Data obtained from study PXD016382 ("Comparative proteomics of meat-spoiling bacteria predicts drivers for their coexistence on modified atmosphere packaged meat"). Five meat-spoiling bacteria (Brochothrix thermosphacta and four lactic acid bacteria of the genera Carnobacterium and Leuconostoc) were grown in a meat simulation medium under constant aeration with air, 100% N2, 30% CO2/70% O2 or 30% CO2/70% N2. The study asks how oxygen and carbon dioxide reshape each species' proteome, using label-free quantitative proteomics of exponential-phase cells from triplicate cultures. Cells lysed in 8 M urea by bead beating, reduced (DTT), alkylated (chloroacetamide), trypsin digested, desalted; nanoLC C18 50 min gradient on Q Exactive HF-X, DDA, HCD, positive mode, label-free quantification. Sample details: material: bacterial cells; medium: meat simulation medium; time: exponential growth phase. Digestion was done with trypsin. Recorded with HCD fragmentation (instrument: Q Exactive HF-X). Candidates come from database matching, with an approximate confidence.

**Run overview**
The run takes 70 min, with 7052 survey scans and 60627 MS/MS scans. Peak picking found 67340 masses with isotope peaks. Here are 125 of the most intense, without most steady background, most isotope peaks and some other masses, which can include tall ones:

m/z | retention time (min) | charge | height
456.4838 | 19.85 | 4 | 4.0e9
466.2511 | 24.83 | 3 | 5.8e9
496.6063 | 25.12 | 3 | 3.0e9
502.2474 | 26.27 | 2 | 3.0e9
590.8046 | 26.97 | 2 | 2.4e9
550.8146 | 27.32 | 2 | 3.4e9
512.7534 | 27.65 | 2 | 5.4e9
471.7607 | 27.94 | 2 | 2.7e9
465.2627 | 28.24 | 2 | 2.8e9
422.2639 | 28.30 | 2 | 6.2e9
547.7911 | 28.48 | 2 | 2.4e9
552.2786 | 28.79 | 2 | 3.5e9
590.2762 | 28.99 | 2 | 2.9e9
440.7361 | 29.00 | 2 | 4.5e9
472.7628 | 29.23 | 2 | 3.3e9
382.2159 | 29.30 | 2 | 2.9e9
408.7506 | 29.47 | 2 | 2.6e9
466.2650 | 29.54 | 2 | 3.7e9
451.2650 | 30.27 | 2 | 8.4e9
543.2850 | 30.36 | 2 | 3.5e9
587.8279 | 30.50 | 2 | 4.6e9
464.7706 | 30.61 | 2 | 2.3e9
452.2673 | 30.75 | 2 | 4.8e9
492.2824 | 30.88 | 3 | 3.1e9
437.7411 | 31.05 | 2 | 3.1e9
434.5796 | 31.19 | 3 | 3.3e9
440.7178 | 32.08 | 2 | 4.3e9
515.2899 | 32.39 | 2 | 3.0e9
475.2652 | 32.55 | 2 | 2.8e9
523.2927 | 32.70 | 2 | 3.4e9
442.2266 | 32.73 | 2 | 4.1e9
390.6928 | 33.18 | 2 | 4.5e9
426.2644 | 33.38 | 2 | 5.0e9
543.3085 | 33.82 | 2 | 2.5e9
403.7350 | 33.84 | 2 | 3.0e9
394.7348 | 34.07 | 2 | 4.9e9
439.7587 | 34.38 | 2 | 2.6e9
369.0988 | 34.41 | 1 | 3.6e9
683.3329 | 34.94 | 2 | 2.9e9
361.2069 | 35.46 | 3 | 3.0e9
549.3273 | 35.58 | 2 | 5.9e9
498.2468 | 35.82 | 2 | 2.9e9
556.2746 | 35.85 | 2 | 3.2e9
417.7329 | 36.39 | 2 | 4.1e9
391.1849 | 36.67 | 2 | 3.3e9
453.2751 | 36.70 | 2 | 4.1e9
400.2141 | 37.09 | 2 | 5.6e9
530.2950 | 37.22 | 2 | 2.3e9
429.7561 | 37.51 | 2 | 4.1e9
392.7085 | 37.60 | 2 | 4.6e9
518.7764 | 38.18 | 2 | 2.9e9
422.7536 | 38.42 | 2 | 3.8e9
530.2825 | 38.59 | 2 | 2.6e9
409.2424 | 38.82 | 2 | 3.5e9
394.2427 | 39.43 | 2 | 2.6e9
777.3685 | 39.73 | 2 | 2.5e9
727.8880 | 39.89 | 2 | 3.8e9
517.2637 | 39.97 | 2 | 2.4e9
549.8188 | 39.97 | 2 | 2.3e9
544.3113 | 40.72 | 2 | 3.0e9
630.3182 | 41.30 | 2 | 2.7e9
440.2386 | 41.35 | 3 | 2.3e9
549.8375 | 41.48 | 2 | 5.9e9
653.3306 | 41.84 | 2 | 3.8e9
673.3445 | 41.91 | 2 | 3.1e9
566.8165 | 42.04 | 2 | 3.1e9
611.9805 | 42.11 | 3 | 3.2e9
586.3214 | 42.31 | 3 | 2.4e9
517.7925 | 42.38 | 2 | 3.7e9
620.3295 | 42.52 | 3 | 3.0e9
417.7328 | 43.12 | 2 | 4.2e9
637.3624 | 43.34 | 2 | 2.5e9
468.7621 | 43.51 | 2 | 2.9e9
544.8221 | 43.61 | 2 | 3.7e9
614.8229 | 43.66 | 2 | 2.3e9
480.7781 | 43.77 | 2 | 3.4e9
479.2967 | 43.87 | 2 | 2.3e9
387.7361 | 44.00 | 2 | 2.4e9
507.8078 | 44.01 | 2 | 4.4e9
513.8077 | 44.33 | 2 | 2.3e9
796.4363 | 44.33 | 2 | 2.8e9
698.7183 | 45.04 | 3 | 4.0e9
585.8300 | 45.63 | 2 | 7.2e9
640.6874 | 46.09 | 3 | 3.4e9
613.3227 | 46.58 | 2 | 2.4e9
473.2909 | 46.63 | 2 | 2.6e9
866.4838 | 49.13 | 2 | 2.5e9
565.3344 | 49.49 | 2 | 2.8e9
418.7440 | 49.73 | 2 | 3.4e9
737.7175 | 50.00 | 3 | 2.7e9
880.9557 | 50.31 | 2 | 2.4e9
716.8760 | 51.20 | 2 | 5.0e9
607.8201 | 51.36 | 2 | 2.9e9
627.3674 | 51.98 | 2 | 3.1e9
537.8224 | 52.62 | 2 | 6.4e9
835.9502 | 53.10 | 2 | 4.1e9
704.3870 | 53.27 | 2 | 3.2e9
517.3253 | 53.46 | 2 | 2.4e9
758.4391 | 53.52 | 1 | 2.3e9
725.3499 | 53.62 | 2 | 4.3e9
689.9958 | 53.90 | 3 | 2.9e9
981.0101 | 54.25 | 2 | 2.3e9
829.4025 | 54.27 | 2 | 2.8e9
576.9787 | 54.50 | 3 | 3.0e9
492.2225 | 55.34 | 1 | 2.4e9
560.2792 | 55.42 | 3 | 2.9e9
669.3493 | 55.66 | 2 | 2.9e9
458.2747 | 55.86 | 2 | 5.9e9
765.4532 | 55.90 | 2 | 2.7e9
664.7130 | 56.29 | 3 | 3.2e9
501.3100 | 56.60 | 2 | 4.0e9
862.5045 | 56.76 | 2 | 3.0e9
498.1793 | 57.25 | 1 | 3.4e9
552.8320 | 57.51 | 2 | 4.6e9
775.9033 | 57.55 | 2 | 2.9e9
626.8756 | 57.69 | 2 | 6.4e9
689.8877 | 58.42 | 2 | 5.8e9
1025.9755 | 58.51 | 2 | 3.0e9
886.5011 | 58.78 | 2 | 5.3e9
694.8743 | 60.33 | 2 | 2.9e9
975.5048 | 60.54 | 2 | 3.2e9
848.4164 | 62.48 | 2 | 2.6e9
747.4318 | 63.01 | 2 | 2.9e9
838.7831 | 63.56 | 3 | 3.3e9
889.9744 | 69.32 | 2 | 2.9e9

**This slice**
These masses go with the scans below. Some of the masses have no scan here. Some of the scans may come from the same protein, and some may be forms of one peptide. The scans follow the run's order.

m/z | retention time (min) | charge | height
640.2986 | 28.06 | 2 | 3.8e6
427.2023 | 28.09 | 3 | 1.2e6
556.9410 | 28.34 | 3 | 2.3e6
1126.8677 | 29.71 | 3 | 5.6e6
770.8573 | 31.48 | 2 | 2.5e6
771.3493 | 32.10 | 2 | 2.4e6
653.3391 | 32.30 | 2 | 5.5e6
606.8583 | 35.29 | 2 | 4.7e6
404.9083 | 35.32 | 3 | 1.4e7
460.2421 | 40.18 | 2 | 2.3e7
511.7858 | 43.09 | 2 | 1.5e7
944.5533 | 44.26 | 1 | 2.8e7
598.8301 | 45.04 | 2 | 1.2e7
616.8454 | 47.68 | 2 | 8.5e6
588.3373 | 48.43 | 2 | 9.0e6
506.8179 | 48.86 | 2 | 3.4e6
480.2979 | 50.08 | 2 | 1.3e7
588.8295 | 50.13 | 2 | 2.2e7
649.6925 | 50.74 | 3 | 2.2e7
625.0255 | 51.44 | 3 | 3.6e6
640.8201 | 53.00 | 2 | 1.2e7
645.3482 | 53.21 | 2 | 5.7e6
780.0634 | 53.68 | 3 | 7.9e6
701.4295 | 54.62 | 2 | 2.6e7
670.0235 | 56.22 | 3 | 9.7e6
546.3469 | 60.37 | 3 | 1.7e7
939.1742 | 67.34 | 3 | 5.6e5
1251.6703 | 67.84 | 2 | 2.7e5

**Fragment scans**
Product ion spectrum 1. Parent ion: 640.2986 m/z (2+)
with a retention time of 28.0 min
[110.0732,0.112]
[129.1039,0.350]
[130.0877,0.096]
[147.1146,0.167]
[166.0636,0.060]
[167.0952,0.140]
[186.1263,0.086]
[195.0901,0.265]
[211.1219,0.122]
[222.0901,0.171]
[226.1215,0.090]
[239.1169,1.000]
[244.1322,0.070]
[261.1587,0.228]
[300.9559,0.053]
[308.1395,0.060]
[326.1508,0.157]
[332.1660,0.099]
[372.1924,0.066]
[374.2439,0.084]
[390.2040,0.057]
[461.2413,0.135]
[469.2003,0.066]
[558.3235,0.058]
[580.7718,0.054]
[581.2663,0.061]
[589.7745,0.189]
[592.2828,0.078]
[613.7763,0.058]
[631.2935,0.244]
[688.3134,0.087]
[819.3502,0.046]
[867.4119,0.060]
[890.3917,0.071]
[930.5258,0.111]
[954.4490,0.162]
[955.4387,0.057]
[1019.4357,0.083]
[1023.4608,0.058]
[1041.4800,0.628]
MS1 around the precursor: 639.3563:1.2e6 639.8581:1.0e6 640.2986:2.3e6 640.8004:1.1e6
Possible identities:
1. THSSFQMAENK	near certain, 99%
Annotated peaks: 110.0732 -> H immonium, 129.1039 -> y1-H2O, 130.0877 -> y1-NH3, 147.1146 -> y1, 211.1219 -> a2, 239.1169 -> b2, 244.1322 -> y2-NH3, 261.1587 -> y2, 308.1395 -> b3-H2O, 326.1508 -> b3, 372.1924 -> y3-H2O, 390.2040 -> y3, 461.2413 -> y4, 580.7718 -> y10-H2O²⁺, 581.2663 -> y10-NH3²⁺, 589.7745 -> y10²⁺, 592.2828 -> y5, 631.2935 -> p-H2O²⁺, 688.3134 -> b6, 819.3502 -> b7, 867.4119 -> y7, 890.3917 -> b8, 954.4490 -> y8, 1019.4357 -> b9, 1023.4608 -> y9-H2O, 1041.4800 -> y9

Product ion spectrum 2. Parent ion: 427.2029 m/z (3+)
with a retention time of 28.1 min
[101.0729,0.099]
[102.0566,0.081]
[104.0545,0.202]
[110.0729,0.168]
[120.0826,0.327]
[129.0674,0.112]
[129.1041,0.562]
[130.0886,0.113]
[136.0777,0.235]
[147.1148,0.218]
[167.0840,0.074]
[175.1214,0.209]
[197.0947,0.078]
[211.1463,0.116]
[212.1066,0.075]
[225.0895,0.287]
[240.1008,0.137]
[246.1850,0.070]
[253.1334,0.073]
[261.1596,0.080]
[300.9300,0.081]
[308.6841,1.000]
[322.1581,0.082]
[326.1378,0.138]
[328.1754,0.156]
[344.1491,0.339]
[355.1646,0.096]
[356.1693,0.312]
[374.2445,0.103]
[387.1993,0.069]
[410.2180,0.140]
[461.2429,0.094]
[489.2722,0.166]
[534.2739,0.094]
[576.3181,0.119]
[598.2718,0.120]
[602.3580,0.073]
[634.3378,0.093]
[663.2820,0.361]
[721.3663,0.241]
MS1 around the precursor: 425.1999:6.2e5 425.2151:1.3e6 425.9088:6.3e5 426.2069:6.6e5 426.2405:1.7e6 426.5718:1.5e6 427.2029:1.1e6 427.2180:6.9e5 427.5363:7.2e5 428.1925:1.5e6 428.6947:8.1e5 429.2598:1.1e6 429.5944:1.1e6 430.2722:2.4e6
The same neutral mass as scan 1, at another charge and at about the same time. Recurring here: scan 1's y1, y2 and y4.
Possible identities:
1. THSSFQMAENK	very likely, 90%
Annotated peaks: 104.0545 -> M immonium, 110.0729 -> H immonium, 120.0826 -> F immonium, 130.0886 -> y1-NH3, 147.1148 -> y1, 261.1596 -> y2, 461.2429 -> y4

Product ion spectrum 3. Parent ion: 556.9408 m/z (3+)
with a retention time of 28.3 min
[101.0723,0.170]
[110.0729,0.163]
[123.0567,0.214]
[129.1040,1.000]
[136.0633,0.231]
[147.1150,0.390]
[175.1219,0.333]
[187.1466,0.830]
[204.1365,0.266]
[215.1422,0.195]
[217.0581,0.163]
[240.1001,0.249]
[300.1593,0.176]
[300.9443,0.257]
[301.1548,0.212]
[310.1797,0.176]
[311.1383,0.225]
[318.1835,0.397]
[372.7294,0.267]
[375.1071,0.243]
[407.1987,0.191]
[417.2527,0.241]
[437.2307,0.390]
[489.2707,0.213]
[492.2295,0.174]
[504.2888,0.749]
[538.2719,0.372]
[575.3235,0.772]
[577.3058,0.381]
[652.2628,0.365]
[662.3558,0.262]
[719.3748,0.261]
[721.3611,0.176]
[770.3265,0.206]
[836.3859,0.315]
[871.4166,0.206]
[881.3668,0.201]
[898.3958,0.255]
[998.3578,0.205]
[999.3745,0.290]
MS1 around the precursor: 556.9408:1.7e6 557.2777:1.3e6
Possible identities:
1. KYDGLSGDNGSASVNGK	near certain, 99%
Annotated peaks: 129.1040 -> y1-H2O, 147.1150 -> y1, 204.1365 -> y2, 301.1548 -> y3-NH3, 318.1835 -> y3, 407.1987 -> b3, 417.2527 -> y4, 504.2888 -> y5, 575.3235 -> y6, 577.3058 -> b5, 662.3558 -> y7, 719.3748 -> y8, 721.3611 -> b7, 836.3859 -> b8

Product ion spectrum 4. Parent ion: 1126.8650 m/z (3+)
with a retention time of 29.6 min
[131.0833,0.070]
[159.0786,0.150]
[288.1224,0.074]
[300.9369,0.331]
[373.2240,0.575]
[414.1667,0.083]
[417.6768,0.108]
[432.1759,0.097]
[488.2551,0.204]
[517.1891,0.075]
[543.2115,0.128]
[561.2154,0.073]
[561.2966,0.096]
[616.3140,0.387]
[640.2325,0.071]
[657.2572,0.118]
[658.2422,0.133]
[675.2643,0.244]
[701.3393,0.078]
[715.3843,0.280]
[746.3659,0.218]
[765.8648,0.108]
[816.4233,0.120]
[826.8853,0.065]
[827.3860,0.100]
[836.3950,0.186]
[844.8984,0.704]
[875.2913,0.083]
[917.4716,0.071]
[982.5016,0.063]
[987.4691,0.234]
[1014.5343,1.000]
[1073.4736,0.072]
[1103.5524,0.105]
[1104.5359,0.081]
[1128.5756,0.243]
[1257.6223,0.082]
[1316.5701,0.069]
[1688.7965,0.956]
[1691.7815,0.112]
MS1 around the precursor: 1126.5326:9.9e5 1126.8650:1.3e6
Possible identities: unassigned

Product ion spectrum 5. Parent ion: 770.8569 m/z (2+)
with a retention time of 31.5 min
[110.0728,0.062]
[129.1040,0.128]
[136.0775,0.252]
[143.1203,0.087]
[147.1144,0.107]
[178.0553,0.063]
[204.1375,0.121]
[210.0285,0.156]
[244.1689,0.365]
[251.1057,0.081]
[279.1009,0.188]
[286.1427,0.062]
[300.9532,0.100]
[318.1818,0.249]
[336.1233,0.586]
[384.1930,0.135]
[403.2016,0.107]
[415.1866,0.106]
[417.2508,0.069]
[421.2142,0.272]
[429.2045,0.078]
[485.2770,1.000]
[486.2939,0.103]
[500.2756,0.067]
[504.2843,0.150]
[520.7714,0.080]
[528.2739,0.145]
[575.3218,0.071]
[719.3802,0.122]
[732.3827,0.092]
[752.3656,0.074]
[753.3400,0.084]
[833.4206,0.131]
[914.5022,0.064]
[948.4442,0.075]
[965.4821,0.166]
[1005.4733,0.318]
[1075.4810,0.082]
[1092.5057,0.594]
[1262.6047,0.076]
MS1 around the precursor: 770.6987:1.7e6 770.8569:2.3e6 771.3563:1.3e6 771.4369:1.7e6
Relative to scan 3, the neutral mass is about 128.10 Da lighter. Recurring here: that scan's y1, y2, y3, y4, y5, y6 and y8. Moved by the same mass: that scan's b3 to 279.1009 (b2 here).
Possible identities:
1. YDGLSGDNGSASVNGK	near certain, 99%
Annotated peaks: 129.1040 -> y1-H2O, 136.0775 -> Y immonium, 147.1144 -> y1, 204.1375 -> y2, 251.1057 -> a2, 279.1009 -> b2, 286.1427 -> internal-DGL, 318.1818 -> y3, 336.1233 -> b3, 417.2508 -> y4, 504.2843 -> y5, 575.3218 -> y6, 719.3802 -> y8, 833.4206 -> y9, 948.4442 -> y10, 1005.4733 -> y11, 1075.4810 -> y12-NH3, 1092.5057 -> y12, 1262.6047 -> y14

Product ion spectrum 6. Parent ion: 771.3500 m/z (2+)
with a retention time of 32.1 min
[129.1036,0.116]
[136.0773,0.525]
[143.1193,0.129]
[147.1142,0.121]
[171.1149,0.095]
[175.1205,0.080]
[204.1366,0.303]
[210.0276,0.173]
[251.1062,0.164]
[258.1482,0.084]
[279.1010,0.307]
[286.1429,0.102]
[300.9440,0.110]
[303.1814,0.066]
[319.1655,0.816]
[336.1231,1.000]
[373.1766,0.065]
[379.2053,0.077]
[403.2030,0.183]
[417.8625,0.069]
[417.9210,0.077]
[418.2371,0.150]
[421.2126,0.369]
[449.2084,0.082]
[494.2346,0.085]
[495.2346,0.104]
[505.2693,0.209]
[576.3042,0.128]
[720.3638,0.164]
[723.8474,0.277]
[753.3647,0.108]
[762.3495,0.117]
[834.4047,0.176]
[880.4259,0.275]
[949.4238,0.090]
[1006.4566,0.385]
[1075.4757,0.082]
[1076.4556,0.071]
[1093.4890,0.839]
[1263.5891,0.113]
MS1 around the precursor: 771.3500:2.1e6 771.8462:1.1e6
Relative to scan 5, this peptide measures about 0.99 Da heavier. Shared peaks include that scan's b2, b3, y1 and y2. Shifted by that mass: scan 5's y3 to 319.1655, y4 to 418.2371, y5 to 505.2693, y6 to 576.3042, y8 to 720.3638.
Possible identities:
1. YDGLSGDNGSASVN[Deamidated]GK	near certain, 99%
Annotated peaks: 129.1036 -> y1-H2O, 136.0773 -> Y immonium, 143.1193 -> internal-GL-CO, 147.1142 -> y1, 171.1149 -> internal-GL, 204.1366 -> y2, 251.1062 -> a2, 258.1482 -> internal-GLS, 279.1010 -> b2, 286.1429 -> internal-DGL, 319.1655 -> y3, 336.1231 -> b3, 373.1766 -> internal-DGLS, 418.2371 -> y4, 421.2126 -> a4, 449.2084 -> b4, 505.2693 -> y5, 576.3042 -> y6, 720.3638 -> y8, 762.3495 -> p-H2O²⁺, 834.4047 -> y9, 1006.4566 -> y11, 1075.4757 -> y12-H2O, 1076.4556 -> y12-NH3, 1093.4890 -> y12, 1263.5891 -> y14

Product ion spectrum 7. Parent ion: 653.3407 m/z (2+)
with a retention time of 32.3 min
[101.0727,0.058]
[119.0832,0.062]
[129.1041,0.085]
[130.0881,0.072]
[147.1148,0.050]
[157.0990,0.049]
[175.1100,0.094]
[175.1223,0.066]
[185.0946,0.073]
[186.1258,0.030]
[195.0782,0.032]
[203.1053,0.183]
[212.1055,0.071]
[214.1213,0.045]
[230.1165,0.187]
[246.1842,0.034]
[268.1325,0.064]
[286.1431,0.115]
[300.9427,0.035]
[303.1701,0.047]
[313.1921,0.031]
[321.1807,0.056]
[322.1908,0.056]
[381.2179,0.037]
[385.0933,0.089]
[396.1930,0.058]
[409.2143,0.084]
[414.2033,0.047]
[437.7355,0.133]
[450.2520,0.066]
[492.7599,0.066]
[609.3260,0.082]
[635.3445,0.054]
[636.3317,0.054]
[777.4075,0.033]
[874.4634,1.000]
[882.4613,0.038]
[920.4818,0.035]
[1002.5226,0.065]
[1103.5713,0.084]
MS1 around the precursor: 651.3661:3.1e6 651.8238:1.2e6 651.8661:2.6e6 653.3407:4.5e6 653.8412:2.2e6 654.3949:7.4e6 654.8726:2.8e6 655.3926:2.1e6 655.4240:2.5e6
Possible identities:
1. TTTQPNNVQFR	near certain, 99%
Annotated peaks: 101.0727 -> Q immonium, 175.1100 -> a2, 175.1223 -> y1, 185.0946 -> b2-H2O, 186.1258 -> internal-NV-CO, 203.1053 -> b2, 212.1055 -> internal-PN, 214.1213 -> internal-NV, 230.1165 -> internal-TQ, 286.1431 -> b3-H2O, 322.1908 -> y2, 414.2033 -> b4-H2O, 437.7355 -> y7²⁺, 450.2520 -> y3, 777.4075 -> y6, 874.4634 -> y7, 1002.5226 -> y8, 1103.5713 -> y9

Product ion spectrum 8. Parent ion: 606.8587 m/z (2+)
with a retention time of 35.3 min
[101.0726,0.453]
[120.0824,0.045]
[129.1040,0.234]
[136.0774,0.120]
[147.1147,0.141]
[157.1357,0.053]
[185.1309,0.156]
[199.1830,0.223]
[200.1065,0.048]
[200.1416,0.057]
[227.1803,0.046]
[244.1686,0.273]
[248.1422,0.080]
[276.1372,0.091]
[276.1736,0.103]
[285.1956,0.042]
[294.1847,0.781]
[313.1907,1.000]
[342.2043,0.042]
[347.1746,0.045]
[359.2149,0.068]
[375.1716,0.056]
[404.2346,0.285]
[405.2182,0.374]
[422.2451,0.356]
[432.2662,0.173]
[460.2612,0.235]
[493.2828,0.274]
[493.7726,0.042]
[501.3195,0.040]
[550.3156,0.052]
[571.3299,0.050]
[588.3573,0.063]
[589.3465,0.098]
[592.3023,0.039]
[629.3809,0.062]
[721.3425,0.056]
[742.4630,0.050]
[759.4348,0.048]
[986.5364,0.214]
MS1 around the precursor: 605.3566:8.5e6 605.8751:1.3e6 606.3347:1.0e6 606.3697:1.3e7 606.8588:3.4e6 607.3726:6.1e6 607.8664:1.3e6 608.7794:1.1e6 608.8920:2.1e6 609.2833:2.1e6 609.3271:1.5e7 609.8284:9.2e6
Possible identities:
1. LIDELQTRPK	near certain, 99%
Annotated peaks: 101.0726 -> Q immonium, 129.1040 -> y1-H2O, 147.1147 -> y1, 199.1830 -> a2, 227.1803 -> b2, 244.1686 -> y2, 342.2043 -> b3, 493.7726 -> y8²⁺, 501.3195 -> y4, 550.3156 -> y9²⁺, 629.3809 -> y5, 742.4630 -> y6, 986.5364 -> y8

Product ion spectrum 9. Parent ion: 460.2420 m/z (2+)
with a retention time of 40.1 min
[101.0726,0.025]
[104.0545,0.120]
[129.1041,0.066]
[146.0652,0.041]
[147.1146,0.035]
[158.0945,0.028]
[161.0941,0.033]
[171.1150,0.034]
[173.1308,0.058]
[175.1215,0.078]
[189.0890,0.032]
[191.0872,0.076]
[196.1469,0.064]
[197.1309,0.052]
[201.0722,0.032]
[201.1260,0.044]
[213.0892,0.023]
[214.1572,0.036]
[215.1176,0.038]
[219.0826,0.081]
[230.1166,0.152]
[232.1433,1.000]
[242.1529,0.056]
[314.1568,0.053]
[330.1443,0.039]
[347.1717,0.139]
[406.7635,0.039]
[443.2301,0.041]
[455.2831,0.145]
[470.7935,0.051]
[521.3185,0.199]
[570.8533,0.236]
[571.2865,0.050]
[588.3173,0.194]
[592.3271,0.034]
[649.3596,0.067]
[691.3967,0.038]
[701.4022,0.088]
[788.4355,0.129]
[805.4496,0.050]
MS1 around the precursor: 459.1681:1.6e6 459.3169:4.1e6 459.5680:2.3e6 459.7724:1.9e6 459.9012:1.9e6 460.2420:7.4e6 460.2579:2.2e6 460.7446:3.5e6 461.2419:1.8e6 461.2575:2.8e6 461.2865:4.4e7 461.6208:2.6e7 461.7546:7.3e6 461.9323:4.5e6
Possible identities:
1. MSIQIN[Deamidated]GR	near certain, 99%
Annotated peaks: 101.0726 -> Q immonium, 104.0545 -> M immonium, 158.0945 -> y1-NH3, 173.1308 -> internal-SI-CO, 175.1215 -> y1, 191.0872 -> a2, 201.0722 -> b2-H2O, 201.1260 -> internal-SI, 214.1572 -> internal-IQ-CO, 215.1176 -> y2-NH3, 219.0826 -> b2, 232.1433 -> y2, 242.1529 -> internal-IQ, 314.1568 -> b3-H2O, 330.1443 -> y3-NH3, 347.1717 -> y3, 443.2301 -> y4-NH3, 571.2865 -> y5-NH3, 588.3173 -> y5, 701.4022 -> y6, 788.4355 -> y7

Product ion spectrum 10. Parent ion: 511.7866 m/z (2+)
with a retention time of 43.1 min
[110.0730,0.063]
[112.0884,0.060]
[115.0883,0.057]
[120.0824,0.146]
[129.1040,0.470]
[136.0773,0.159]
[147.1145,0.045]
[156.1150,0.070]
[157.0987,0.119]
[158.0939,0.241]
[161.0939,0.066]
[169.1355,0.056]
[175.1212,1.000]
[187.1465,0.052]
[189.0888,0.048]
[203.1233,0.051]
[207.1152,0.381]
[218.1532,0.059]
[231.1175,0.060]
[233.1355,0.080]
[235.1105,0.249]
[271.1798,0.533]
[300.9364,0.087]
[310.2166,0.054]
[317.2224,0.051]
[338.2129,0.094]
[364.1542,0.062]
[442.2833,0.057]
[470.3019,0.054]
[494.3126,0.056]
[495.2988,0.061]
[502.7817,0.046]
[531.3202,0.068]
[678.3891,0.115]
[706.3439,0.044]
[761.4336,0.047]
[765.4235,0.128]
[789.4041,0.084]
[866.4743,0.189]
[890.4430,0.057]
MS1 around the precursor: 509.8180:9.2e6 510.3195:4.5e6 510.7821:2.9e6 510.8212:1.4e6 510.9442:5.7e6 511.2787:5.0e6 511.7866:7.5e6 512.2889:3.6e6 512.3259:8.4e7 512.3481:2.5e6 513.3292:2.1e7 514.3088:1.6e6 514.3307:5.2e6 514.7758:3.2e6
Possible identities:
1. GVTSFDVVAK	near certain, 99%
Annotated peaks: 120.0824 -> F immonium, 129.1040 -> a2, 147.1145 -> y1, 157.0987 -> b2, 218.1532 -> y2, 317.2224 -> y3, 502.7817 -> p-H2O²⁺, 531.3202 -> y5, 678.3891 -> y6, 706.3439 -> b7, 765.4235 -> y7, 866.4743 -> y8

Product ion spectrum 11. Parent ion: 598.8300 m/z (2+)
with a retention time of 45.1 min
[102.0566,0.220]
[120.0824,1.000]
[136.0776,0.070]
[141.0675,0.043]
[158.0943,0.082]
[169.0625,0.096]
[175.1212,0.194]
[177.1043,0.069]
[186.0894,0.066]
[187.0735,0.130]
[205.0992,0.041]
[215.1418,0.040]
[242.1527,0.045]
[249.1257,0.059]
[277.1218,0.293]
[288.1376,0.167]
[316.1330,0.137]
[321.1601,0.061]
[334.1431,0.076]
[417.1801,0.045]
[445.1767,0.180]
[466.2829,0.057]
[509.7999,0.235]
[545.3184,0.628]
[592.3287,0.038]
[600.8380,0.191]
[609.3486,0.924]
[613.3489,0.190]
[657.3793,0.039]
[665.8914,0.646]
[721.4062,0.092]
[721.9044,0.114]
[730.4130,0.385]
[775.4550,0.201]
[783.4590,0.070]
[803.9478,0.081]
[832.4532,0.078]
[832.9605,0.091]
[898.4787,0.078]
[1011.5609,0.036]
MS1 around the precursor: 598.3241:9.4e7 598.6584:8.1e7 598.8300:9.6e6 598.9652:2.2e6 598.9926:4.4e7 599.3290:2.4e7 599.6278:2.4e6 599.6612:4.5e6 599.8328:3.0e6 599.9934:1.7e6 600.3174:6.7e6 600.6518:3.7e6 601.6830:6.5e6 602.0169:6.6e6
Possible identities:
1. NALDGLPINNR	very likely, 90%
Annotated peaks: 158.0943 -> a2, 169.0625 -> b2-NH3, 175.1212 -> y1, 186.0894 -> b2, 613.3489 -> y5, 783.4590 -> y7, 898.4787 -> y8, 1011.5609 -> y9

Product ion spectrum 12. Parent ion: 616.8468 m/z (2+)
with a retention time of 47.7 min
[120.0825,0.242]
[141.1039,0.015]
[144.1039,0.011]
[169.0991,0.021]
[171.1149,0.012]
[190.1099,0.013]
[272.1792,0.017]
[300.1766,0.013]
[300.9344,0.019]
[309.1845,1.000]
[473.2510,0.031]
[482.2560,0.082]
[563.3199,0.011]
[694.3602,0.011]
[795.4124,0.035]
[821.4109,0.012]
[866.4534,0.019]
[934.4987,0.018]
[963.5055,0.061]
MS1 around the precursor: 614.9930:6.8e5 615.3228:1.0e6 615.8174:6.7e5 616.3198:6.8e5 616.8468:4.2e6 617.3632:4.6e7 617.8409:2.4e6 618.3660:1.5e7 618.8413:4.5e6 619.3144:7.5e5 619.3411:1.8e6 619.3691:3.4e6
Possible identities:
1. LGVPATMSSLTR	near certain, 99%
Annotated peaks: 171.1149 -> b2, 473.2510 -> y9-H2O²⁺, 482.2560 -> y9²⁺, 563.3199 -> y5, 694.3602 -> y6, 795.4124 -> y7, 866.4534 -> y8, 963.5055 -> y9

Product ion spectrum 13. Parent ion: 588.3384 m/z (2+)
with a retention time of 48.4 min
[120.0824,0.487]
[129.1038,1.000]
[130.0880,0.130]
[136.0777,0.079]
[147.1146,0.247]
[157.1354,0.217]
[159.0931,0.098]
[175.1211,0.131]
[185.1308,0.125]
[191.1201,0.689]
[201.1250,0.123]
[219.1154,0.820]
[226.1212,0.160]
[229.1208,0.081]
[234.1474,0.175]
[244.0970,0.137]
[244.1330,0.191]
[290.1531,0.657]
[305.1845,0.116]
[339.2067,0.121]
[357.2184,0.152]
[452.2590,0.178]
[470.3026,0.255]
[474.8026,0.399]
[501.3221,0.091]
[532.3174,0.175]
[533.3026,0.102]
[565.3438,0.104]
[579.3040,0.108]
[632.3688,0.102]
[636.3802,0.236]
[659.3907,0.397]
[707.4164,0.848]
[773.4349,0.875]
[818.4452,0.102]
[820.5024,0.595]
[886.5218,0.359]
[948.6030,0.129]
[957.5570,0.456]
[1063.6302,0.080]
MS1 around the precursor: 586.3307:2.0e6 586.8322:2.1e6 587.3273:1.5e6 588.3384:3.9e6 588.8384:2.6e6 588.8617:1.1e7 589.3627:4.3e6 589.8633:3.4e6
Possible identities:
1. AFALNGTNLVR	near certain, 99%
Annotated peaks: 120.0824 -> F immonium, 157.1354 -> internal-AL-CO, 175.1211 -> y1, 185.1308 -> internal-AL, 191.1201 -> a2, 219.1154 -> b2, 290.1531 -> b3, 501.3221 -> y4, 659.3907 -> y6, 773.4349 -> y7, 886.5218 -> y8, 957.5570 -> y9
Probably co-isolated: LDKLAAIFASK (2+), giving 147.1146 -> y1, 229.1208 -> b2, 234.1474 -> y2, 305.1845 -> y3, 357.2184 -> b3, 452.2590 -> y4, 470.3026 -> b4, 565.3438 -> y5, 636.3802 -> y6, 707.4164 -> y7, 820.5024 -> y8, 948.6030 -> y9, 1063.6302 -> y10

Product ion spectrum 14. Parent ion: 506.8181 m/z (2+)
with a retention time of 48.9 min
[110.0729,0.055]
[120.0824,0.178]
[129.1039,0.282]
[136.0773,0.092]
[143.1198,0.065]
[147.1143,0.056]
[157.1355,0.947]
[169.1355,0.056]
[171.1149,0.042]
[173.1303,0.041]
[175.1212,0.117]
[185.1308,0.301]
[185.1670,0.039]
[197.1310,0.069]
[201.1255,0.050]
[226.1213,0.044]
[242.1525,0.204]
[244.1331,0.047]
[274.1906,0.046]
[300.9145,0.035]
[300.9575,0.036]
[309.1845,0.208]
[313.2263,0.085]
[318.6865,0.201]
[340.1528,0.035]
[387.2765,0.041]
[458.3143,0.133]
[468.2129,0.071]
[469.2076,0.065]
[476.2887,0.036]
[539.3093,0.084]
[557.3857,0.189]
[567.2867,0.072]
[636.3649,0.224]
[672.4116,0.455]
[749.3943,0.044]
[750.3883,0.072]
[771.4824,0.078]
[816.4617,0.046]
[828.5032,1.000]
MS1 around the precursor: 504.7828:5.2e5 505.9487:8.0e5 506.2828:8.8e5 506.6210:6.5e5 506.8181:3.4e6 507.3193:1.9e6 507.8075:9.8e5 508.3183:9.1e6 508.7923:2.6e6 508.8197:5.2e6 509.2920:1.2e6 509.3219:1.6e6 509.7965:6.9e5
Possible identities:
1. AIGVDVAVIR	very likely, 90%
2. ALGVDVAVIR	long shot, 5%
Annotated peaks, assuming the first: 143.1198 -> internal-IG-CO, 157.1355 -> a2, 171.1149 -> internal-IG, 175.1212 -> y1, 185.1308 -> b2, 242.1525 -> b3, 387.2765 -> y3, 458.3143 -> y4, 557.3857 -> y5, 672.4116 -> y6, 771.4824 -> y7, 828.5032 -> y8

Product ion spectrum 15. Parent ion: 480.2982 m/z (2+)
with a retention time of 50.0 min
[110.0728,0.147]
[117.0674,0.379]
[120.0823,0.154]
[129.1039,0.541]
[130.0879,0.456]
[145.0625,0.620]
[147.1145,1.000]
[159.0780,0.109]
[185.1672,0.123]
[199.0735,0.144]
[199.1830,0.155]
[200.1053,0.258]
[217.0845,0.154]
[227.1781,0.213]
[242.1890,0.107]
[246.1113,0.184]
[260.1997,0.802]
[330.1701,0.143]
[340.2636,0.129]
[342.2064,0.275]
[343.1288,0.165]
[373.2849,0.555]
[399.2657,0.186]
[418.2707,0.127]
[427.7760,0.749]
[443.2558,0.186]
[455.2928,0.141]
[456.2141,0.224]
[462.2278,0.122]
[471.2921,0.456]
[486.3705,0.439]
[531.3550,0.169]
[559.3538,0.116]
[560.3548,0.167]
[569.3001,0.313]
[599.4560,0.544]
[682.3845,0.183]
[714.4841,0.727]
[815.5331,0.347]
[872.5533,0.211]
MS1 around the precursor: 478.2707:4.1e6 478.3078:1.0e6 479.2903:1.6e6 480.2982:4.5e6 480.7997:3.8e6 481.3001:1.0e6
Possible identities:
1. SGTDLIILK	near certain, 99%
Annotated peaks: 117.0674 -> a2, 129.1039 -> y1-H2O, 130.0879 -> y1-NH3, 145.0625 -> b2, 147.1145 -> y1, 159.0780 -> internal-GT, 199.0735 -> internal-TD-H2O, 199.1830 -> internal-LI-CO, 217.0845 -> internal-TD, 227.1781 -> internal-LI, 242.1890 -> y2-H2O, 246.1113 -> b3, 260.1997 -> y2, 330.1701 -> internal-TDL, 340.2636 -> internal-LII, 342.2064 -> internal-DLI, 343.1288 -> b4-H2O, 373.2849 -> y3, 399.2657 -> y7-H2O²⁺, 427.7760 -> y8-H2O²⁺, 443.2558 -> internal-TDLI, 455.2928 -> internal-DLII, 456.2141 -> b5-H2O, 471.2921 -> p-H2O²⁺, 486.3705 -> y4, 569.3001 -> b6-H2O, 599.4560 -> y5, 682.3845 -> b7-H2O, 714.4841 -> y6, 815.5331 -> y7, 872.5533 -> y8

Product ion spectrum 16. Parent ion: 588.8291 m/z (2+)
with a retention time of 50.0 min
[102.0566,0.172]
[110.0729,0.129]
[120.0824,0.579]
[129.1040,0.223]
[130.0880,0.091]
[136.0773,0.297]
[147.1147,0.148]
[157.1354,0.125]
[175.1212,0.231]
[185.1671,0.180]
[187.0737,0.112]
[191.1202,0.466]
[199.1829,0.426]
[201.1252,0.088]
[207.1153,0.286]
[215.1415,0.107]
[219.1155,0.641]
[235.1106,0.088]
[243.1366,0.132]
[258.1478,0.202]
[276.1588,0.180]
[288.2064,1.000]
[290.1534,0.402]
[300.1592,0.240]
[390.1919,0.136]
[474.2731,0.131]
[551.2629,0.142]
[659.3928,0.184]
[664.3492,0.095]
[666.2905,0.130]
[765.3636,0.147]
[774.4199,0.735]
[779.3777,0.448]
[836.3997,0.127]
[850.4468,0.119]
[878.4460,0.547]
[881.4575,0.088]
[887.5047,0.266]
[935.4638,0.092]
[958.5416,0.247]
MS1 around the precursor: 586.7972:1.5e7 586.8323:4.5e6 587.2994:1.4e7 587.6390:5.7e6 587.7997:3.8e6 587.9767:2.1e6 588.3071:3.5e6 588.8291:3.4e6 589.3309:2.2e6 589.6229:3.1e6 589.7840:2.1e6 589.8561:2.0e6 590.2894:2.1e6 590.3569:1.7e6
Relative to scan 13, the neutral mass is about 0.98 Da heavier. Shared peaks include scan 13's b2, b3, y1 and y6. Shifted by that mass: that scan's y7 to 774.4199, y8 to 887.5047, y9 to 958.5416.
Possible identities:
1. AFALN[Deamidated]GTNLVR	near certain, 98%
Annotated peaks: 120.0824 -> F immonium, 175.1212 -> y1, 191.1202 -> a2, 219.1155 -> b2, 290.1534 -> b3, 300.1592 -> internal-ALN[Deamidated], 659.3928 -> y6, 774.4199 -> y7, 887.5047 -> y8, 958.5416 -> y9

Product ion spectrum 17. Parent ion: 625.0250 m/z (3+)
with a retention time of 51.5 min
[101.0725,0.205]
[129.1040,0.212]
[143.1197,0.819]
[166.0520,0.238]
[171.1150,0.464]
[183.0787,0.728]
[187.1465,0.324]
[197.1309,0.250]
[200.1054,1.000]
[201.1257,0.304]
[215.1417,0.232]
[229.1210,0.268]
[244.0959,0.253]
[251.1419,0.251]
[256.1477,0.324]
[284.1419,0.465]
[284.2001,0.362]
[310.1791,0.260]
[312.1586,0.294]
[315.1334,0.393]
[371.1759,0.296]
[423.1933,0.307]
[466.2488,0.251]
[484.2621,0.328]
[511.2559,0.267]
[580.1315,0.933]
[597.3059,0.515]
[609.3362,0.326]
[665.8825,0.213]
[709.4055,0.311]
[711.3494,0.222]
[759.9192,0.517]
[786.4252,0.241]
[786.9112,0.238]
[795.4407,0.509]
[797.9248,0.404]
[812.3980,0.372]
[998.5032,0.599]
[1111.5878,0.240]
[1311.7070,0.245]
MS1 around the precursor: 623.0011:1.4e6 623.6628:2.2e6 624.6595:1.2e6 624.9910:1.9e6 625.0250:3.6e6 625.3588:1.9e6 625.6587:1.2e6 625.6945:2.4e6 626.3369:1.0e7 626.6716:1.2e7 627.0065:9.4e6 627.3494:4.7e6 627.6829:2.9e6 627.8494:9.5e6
Possible identities:
1. GLLATSLTAQSVLKGEER	very likely, 90%
Annotated peaks: 101.0725 -> Q immonium, 143.1197 -> a2, 171.1150 -> b2, 284.2001 -> b3, 609.3362 -> y11²⁺, 665.8825 -> y12²⁺, 759.9192 -> y14²⁺, 795.4407 -> y15²⁺

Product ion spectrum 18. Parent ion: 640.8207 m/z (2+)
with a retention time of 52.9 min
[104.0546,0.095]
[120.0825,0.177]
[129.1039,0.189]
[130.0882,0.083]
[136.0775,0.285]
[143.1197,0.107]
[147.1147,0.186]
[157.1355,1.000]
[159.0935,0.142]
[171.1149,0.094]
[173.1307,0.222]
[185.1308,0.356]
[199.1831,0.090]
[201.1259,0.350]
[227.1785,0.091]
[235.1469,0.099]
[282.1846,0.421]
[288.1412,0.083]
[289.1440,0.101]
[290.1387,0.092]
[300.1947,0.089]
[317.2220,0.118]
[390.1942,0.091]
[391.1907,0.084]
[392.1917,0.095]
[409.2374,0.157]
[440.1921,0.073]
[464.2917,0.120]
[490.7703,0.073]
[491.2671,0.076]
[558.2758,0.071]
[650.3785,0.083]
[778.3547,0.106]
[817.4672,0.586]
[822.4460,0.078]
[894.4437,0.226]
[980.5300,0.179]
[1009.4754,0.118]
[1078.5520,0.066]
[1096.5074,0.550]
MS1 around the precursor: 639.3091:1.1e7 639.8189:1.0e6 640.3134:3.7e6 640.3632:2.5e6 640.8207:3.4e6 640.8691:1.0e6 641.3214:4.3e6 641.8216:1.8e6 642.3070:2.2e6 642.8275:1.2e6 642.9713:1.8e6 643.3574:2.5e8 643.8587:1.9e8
Possible identities:
1. ALSDDEWFAVK	near certain, 99%
Annotated peaks: 120.0825 -> F immonium, 129.1039 -> y1-H2O, 130.0882 -> y1-NH3, 143.1197 -> internal-AV-CO, 147.1147 -> y1, 157.1355 -> a2, 159.0935 -> W immonium, 171.1149 -> internal-AV, 173.1307 -> internal-LS-CO, 185.1308 -> b2, 201.1259 -> internal-LS, 300.1947 -> y3-NH3, 317.2220 -> y3, 464.2917 -> y4, 650.3785 -> y5, 894.4437 -> y7, 1009.4754 -> y8, 1096.5074 -> y9

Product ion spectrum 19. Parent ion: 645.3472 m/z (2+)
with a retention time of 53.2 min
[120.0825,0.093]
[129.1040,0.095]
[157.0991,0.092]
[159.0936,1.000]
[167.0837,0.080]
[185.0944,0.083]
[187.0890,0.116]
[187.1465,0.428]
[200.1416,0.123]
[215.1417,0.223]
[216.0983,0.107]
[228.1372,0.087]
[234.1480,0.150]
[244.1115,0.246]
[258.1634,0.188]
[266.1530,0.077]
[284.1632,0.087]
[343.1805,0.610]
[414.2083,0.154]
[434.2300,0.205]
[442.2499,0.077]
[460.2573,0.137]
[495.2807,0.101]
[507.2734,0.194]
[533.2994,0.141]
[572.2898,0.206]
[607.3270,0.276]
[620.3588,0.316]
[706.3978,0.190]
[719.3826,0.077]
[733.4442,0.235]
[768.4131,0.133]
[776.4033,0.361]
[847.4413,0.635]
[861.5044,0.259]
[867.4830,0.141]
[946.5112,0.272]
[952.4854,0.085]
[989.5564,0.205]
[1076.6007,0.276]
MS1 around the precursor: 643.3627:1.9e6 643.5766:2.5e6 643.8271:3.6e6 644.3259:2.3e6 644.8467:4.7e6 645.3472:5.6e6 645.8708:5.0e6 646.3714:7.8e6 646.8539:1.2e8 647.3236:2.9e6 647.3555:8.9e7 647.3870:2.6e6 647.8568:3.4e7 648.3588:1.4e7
Possible identities:
1. VGWVAGWVAESK isolated at M+1	near certain, 99%
Annotated peaks: 129.1040 -> a2, 157.0991 -> b2, 159.0936 -> W immonium, 228.1372 -> internal-VAG, 234.1480 -> y2, 244.1115 -> internal-GW, 343.1805 -> b3, 434.2300 -> y4, 442.2499 -> b4, 495.2807 -> b5-H2O, 533.2994 -> y5, 719.3826 -> y6, 776.4033 -> y7, 847.4413 -> y8, 946.5112 -> y9

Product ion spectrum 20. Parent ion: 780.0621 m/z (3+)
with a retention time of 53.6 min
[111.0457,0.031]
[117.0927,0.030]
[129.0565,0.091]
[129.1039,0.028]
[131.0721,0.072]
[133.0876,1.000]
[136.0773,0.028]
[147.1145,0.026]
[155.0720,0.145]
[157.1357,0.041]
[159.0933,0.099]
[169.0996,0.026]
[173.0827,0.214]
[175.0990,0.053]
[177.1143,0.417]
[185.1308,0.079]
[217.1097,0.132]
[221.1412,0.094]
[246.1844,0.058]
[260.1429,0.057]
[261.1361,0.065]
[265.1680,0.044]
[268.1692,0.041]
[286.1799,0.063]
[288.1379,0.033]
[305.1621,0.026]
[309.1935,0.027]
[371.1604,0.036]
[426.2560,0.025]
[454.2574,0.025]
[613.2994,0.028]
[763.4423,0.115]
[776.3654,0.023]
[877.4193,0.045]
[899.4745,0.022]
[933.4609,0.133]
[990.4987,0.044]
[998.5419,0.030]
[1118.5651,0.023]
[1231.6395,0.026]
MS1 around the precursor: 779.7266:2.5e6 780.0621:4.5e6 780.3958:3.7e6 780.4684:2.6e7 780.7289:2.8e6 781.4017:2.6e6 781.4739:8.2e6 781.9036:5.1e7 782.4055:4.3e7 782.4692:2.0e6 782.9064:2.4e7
Possible identities:
1. IATWPASDTYLQLTYHDDVK isolated at M+1	near certain, 99%
Annotated peaks: 129.1039 -> y1-H2O, 136.0773 -> Y immonium, 147.1145 -> y1, 157.1357 -> a2, 159.0933 -> W immonium, 185.1308 -> b2, 246.1844 -> y2, 268.1692 -> b3-H2O, 286.1799 -> b3, 371.1604 -> internal-PASD, 454.2574 -> b4-H2O, 613.2994 -> y5, 776.3654 -> y6, 877.4193 -> y7, 933.4609 -> y16²⁺, 990.4987 -> y8, 1118.5651 -> y9, 1231.6395 -> y10

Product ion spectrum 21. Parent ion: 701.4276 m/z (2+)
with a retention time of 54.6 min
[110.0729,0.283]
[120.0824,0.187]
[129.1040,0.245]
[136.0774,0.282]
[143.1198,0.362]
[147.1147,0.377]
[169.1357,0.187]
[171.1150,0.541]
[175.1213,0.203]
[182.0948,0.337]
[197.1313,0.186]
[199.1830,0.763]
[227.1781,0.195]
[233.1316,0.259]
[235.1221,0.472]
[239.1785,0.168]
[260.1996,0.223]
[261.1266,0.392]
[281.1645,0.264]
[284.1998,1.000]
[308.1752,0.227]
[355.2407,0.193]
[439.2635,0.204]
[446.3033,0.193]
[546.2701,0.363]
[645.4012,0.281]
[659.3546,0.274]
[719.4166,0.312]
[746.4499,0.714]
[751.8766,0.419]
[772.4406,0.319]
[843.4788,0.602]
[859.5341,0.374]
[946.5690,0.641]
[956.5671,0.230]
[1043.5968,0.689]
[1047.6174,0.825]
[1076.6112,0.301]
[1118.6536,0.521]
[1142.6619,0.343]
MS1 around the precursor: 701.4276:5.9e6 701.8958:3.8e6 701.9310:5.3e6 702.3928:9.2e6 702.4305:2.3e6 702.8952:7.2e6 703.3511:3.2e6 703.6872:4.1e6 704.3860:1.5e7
Possible identities:
1. GLLATSLTAQSVLK	near certain, 99%
Annotated peaks: 129.1040 -> y1-H2O, 143.1198 -> a2, 147.1147 -> y1, 171.1150 -> b2, 199.1830 -> internal-LL-CO, 227.1781 -> internal-LL, 260.1996 -> y2, 284.1998 -> b3, 355.2407 -> b4, 446.3033 -> y4, 645.4012 -> y6, 746.4499 -> y7, 859.5341 -> y8, 946.5690 -> y9, 1047.6174 -> y10, 1118.6536 -> y11, 1142.6619 -> b12
Probably co-isolated: YPVSIALLGQADR (2+), giving 175.1213 -> y1, 261.1266 -> b2, 546.2701 -> y5, 659.3546 -> y6, 772.4406 -> y7, 843.4788 -> y8, 956.5671 -> y9, 1043.5968 -> y10

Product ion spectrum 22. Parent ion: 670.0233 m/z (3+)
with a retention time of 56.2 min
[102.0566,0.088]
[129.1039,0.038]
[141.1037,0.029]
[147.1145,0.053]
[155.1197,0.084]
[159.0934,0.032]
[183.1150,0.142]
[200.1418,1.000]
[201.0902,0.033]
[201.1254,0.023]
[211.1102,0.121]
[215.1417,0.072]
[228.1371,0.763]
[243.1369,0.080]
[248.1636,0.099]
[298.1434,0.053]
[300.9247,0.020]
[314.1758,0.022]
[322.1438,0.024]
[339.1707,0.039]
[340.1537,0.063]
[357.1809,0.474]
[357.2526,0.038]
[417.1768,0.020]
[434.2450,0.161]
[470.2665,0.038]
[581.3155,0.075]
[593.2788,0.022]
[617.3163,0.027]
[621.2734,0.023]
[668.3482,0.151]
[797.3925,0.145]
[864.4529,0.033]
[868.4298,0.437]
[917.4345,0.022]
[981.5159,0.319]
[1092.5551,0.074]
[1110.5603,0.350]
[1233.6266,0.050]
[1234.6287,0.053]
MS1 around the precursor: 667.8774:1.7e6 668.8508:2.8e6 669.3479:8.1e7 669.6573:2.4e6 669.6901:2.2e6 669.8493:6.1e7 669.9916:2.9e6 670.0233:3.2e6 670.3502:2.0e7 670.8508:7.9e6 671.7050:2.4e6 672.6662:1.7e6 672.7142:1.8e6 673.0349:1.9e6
Possible identities:
1. NMKPLSDMLIENYTPLK isolated at M+1	toss-up, 40%
2. something unlisted	toss-up, 60%
Annotated peaks: 102.0566 -> E immonium, 129.1039 -> y1-H2O, 147.1145 -> y1, 357.2526 -> y3, 864.4529 -> y7, 917.4345 -> b8

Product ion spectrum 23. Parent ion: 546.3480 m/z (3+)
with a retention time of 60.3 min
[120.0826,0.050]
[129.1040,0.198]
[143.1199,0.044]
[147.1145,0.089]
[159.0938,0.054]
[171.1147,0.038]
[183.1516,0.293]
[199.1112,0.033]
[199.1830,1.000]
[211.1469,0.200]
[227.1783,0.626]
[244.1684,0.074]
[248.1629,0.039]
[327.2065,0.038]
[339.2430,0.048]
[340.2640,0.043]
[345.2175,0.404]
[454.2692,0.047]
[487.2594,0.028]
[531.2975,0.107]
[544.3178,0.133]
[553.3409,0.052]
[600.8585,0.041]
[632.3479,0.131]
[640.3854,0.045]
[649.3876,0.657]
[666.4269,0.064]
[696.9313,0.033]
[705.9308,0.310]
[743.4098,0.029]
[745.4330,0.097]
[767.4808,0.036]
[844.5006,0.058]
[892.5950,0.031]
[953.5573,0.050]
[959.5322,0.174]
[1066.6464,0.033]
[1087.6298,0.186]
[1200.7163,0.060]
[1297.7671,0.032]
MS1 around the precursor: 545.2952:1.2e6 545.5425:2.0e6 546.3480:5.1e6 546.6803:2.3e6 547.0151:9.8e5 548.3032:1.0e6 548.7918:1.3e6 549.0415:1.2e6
Possible identities:
1. LIIPIKDVLTWPTK	near certain, 99%
Annotated peaks: 129.1040 -> y1-H2O, 147.1145 -> y1, 159.0938 -> W immonium, 171.1147 -> internal-PT-CO, 183.1516 -> internal-IP-CO, 199.1112 -> internal-PT, 199.1830 -> a2, 211.1469 -> internal-IP, 227.1783 -> b2, 248.1629 -> y2, 327.2065 -> y3-H2O, 339.2430 -> internal-PIK, 340.2640 -> b3, 345.2175 -> y3, 454.2692 -> internal-PIKD, 531.2975 -> y4, 544.3178 -> y9²⁺, 553.3409 -> internal-PIKDV, 600.8585 -> y10²⁺, 632.3479 -> y5, 640.3854 -> y11-H2O²⁺, 649.3876 -> y11²⁺, 666.4269 -> internal-PIKDVL, 696.9313 -> y12-H2O²⁺, 705.9308 -> y12²⁺, 745.4330 -> y6, 844.5006 -> y7, 892.5950 -> b8, 959.5322 -> y8, 1087.6298 -> y9, 1200.7163 -> y10, 1297.7671 -> y11

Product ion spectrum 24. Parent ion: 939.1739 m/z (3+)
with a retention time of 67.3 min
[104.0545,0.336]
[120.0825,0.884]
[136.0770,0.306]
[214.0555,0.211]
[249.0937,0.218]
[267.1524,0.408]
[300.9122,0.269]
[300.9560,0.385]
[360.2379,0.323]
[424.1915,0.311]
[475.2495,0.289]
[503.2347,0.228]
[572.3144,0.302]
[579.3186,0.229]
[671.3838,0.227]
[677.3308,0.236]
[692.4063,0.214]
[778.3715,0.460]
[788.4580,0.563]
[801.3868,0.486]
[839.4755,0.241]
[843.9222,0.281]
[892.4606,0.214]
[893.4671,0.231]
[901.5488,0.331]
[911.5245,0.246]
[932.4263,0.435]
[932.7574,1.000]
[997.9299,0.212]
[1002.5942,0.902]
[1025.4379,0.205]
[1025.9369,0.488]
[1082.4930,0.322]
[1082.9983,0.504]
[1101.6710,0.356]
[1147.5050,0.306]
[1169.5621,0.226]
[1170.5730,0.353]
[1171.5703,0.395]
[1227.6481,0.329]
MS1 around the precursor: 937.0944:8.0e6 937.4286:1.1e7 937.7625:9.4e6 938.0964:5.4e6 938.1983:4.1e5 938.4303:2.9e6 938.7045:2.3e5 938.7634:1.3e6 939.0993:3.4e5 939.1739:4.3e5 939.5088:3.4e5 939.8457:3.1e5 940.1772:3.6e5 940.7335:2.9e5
Possible identities:
1. TM[Oxidation]GSGITIAHATTLDDLVTIAQSELLK	toss-up, 60%
2. something unlisted	toss-up, 40%
Annotated peaks: 104.0545 -> M immonium, 249.0937 -> b2, 788.4580 -> y7, 801.3868 -> b16²⁺, 901.5488 -> y8, 1002.5942 -> y9, 1101.6710 -> y10

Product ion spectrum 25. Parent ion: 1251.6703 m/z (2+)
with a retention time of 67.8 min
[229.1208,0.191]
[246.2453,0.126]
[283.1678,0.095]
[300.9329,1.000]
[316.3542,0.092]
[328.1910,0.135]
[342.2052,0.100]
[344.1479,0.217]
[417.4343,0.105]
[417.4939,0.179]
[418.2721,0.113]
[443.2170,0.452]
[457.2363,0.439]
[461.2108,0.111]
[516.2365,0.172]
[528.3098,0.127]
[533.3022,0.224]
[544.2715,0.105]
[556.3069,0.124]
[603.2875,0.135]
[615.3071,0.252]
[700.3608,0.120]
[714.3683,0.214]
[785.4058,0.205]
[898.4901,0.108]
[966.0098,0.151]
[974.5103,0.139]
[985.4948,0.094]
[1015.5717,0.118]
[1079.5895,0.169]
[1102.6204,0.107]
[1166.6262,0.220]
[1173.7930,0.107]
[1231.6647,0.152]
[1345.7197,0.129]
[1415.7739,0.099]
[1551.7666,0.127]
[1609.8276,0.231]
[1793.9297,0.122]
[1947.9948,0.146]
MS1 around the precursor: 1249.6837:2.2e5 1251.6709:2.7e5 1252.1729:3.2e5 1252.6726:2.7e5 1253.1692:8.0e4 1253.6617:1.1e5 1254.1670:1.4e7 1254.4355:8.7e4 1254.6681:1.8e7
Possible identities:
1. IDIDVPFTDAAIDTAIANLN[Deamidated]GTIK	very likely, 90%
Annotated peaks: 229.1208 -> b2, 328.1910 -> internal-IDV, 342.2052 -> b3, 344.1479 -> internal-DID, 418.2721 -> y4, 443.2170 -> internal-DIDV, 457.2363 -> b4, 461.2108 -> internal-PFTD, 528.3098 -> a5, 533.3022 -> y5, 556.3069 -> b5, 603.2875 -> internal-PFTDAA, 1015.5717 -> y10, 1231.6647 -> y12, 1415.7739 -> y14

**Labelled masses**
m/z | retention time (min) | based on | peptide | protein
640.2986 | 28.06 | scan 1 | THSSFQMAENK | pyrB
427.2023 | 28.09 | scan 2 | THSSFQMAENK | pyrB
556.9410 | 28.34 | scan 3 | KYDGLSGDNGSASVNGK | N-acetylmuramoyl-L-alanine amidase (A0AB35G1H4)
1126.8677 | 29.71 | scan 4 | unknown | -
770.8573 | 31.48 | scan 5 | YDGLSGDNGSASVNGK | N-acetylmuramoyl-L-alanine amidase (A0AB35G1H4)
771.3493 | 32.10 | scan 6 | YDGLSGDNGSASVN[Deamidated]GK | N-acetylmuramoyl-L-alanine amidase (A0AB35G1H4)
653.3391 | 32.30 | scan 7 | TTTQPNNVQFR | N-acetylmuramoyl-L-alanine amidase (A0AB35G1H4)
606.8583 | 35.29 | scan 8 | LIDELQTRPK | truB
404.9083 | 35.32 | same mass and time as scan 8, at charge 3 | LIDELQTRPK | truB
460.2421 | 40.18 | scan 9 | MSIQIN[Deamidated]GR | hslO
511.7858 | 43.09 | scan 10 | GVTSFDVVAK | truB
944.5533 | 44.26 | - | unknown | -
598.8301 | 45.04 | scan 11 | NALDGLPINNR | N-acetylmuramoyl-L-alanine amidase (A0AB35G1H4)
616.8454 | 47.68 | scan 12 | LGVPATMSSLTR | truB
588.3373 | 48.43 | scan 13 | AFALNGTNLVR | hslO
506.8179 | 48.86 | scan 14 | AIGVDVAVIR | pyrB
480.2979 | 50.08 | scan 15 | SGTDLIILK | N-acetylmuramoyl-L-alanine amidase (A0AB35G1H4)
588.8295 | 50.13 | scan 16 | AFALN[Deamidated]GTNLVR | hslO
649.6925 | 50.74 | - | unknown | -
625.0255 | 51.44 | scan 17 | GLLATSLTAQSVLKGEER | hslO
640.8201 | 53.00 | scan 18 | ALSDDEWFAVK | truB
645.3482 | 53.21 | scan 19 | VGWVAGWVAESK isolated at M+1 | N-acetylmuramoyl-L-alanine amidase (A0AB35G1H4)
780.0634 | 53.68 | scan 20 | IATWPASDTYLQLTYHDDVK isolated at M+1 | truB
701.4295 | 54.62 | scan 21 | GLLATSLTAQSVLK | hslO
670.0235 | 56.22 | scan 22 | NMKPLSDMLIENYTPLK isolated at M+1 (only a guess) | hslO, if the peptide is right
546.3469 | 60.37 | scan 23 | LIIPIKDVLTWPTK | truB
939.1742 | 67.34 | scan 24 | TM[Oxidation]GSGITIAHATTLDDLVTIAQSELLK (uncertain) | truB, if the peptide is right
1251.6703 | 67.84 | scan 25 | IDIDVPFTDAAIDTAIANLN[Deamidated]GTIK | truB

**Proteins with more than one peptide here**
- Scans 1, 2 and 14: 2 peptides of Aspartate carbamoyltransferase (pyrB, A0ABS7V500). These scans cover residues 49-59 and 89-98 of its 303 residues.
- Scans 3, 5, 6, 7, 11, 15 and 19: 6 peptides of N-acetylmuramoyl-L-alanine amidase (KII88_07895, A0AB35G1H4). These scans cover residues 36-46, 61-69, 85-96, 122-138 and 228-238 of its 300 residues.
- Scans 8, 10, 12, 18, 20, 23 and 25: 7 peptides of tRNA pseudouridine synthase B (truB, A0AB35FXL1). These scans cover residues 18-27, 61-70, 95-118, 194-205, 233-257 and 262-281 of its 302 residues. Scan 24 may belong here too.
- Scans 9, 13, 16, 17 and 21: 4 peptides of 33 kDa chaperonin (hslO, A0AB35G132). These scans cover residues 17-27 and 46-71 of its 298 residues. Scan 22 may belong here too.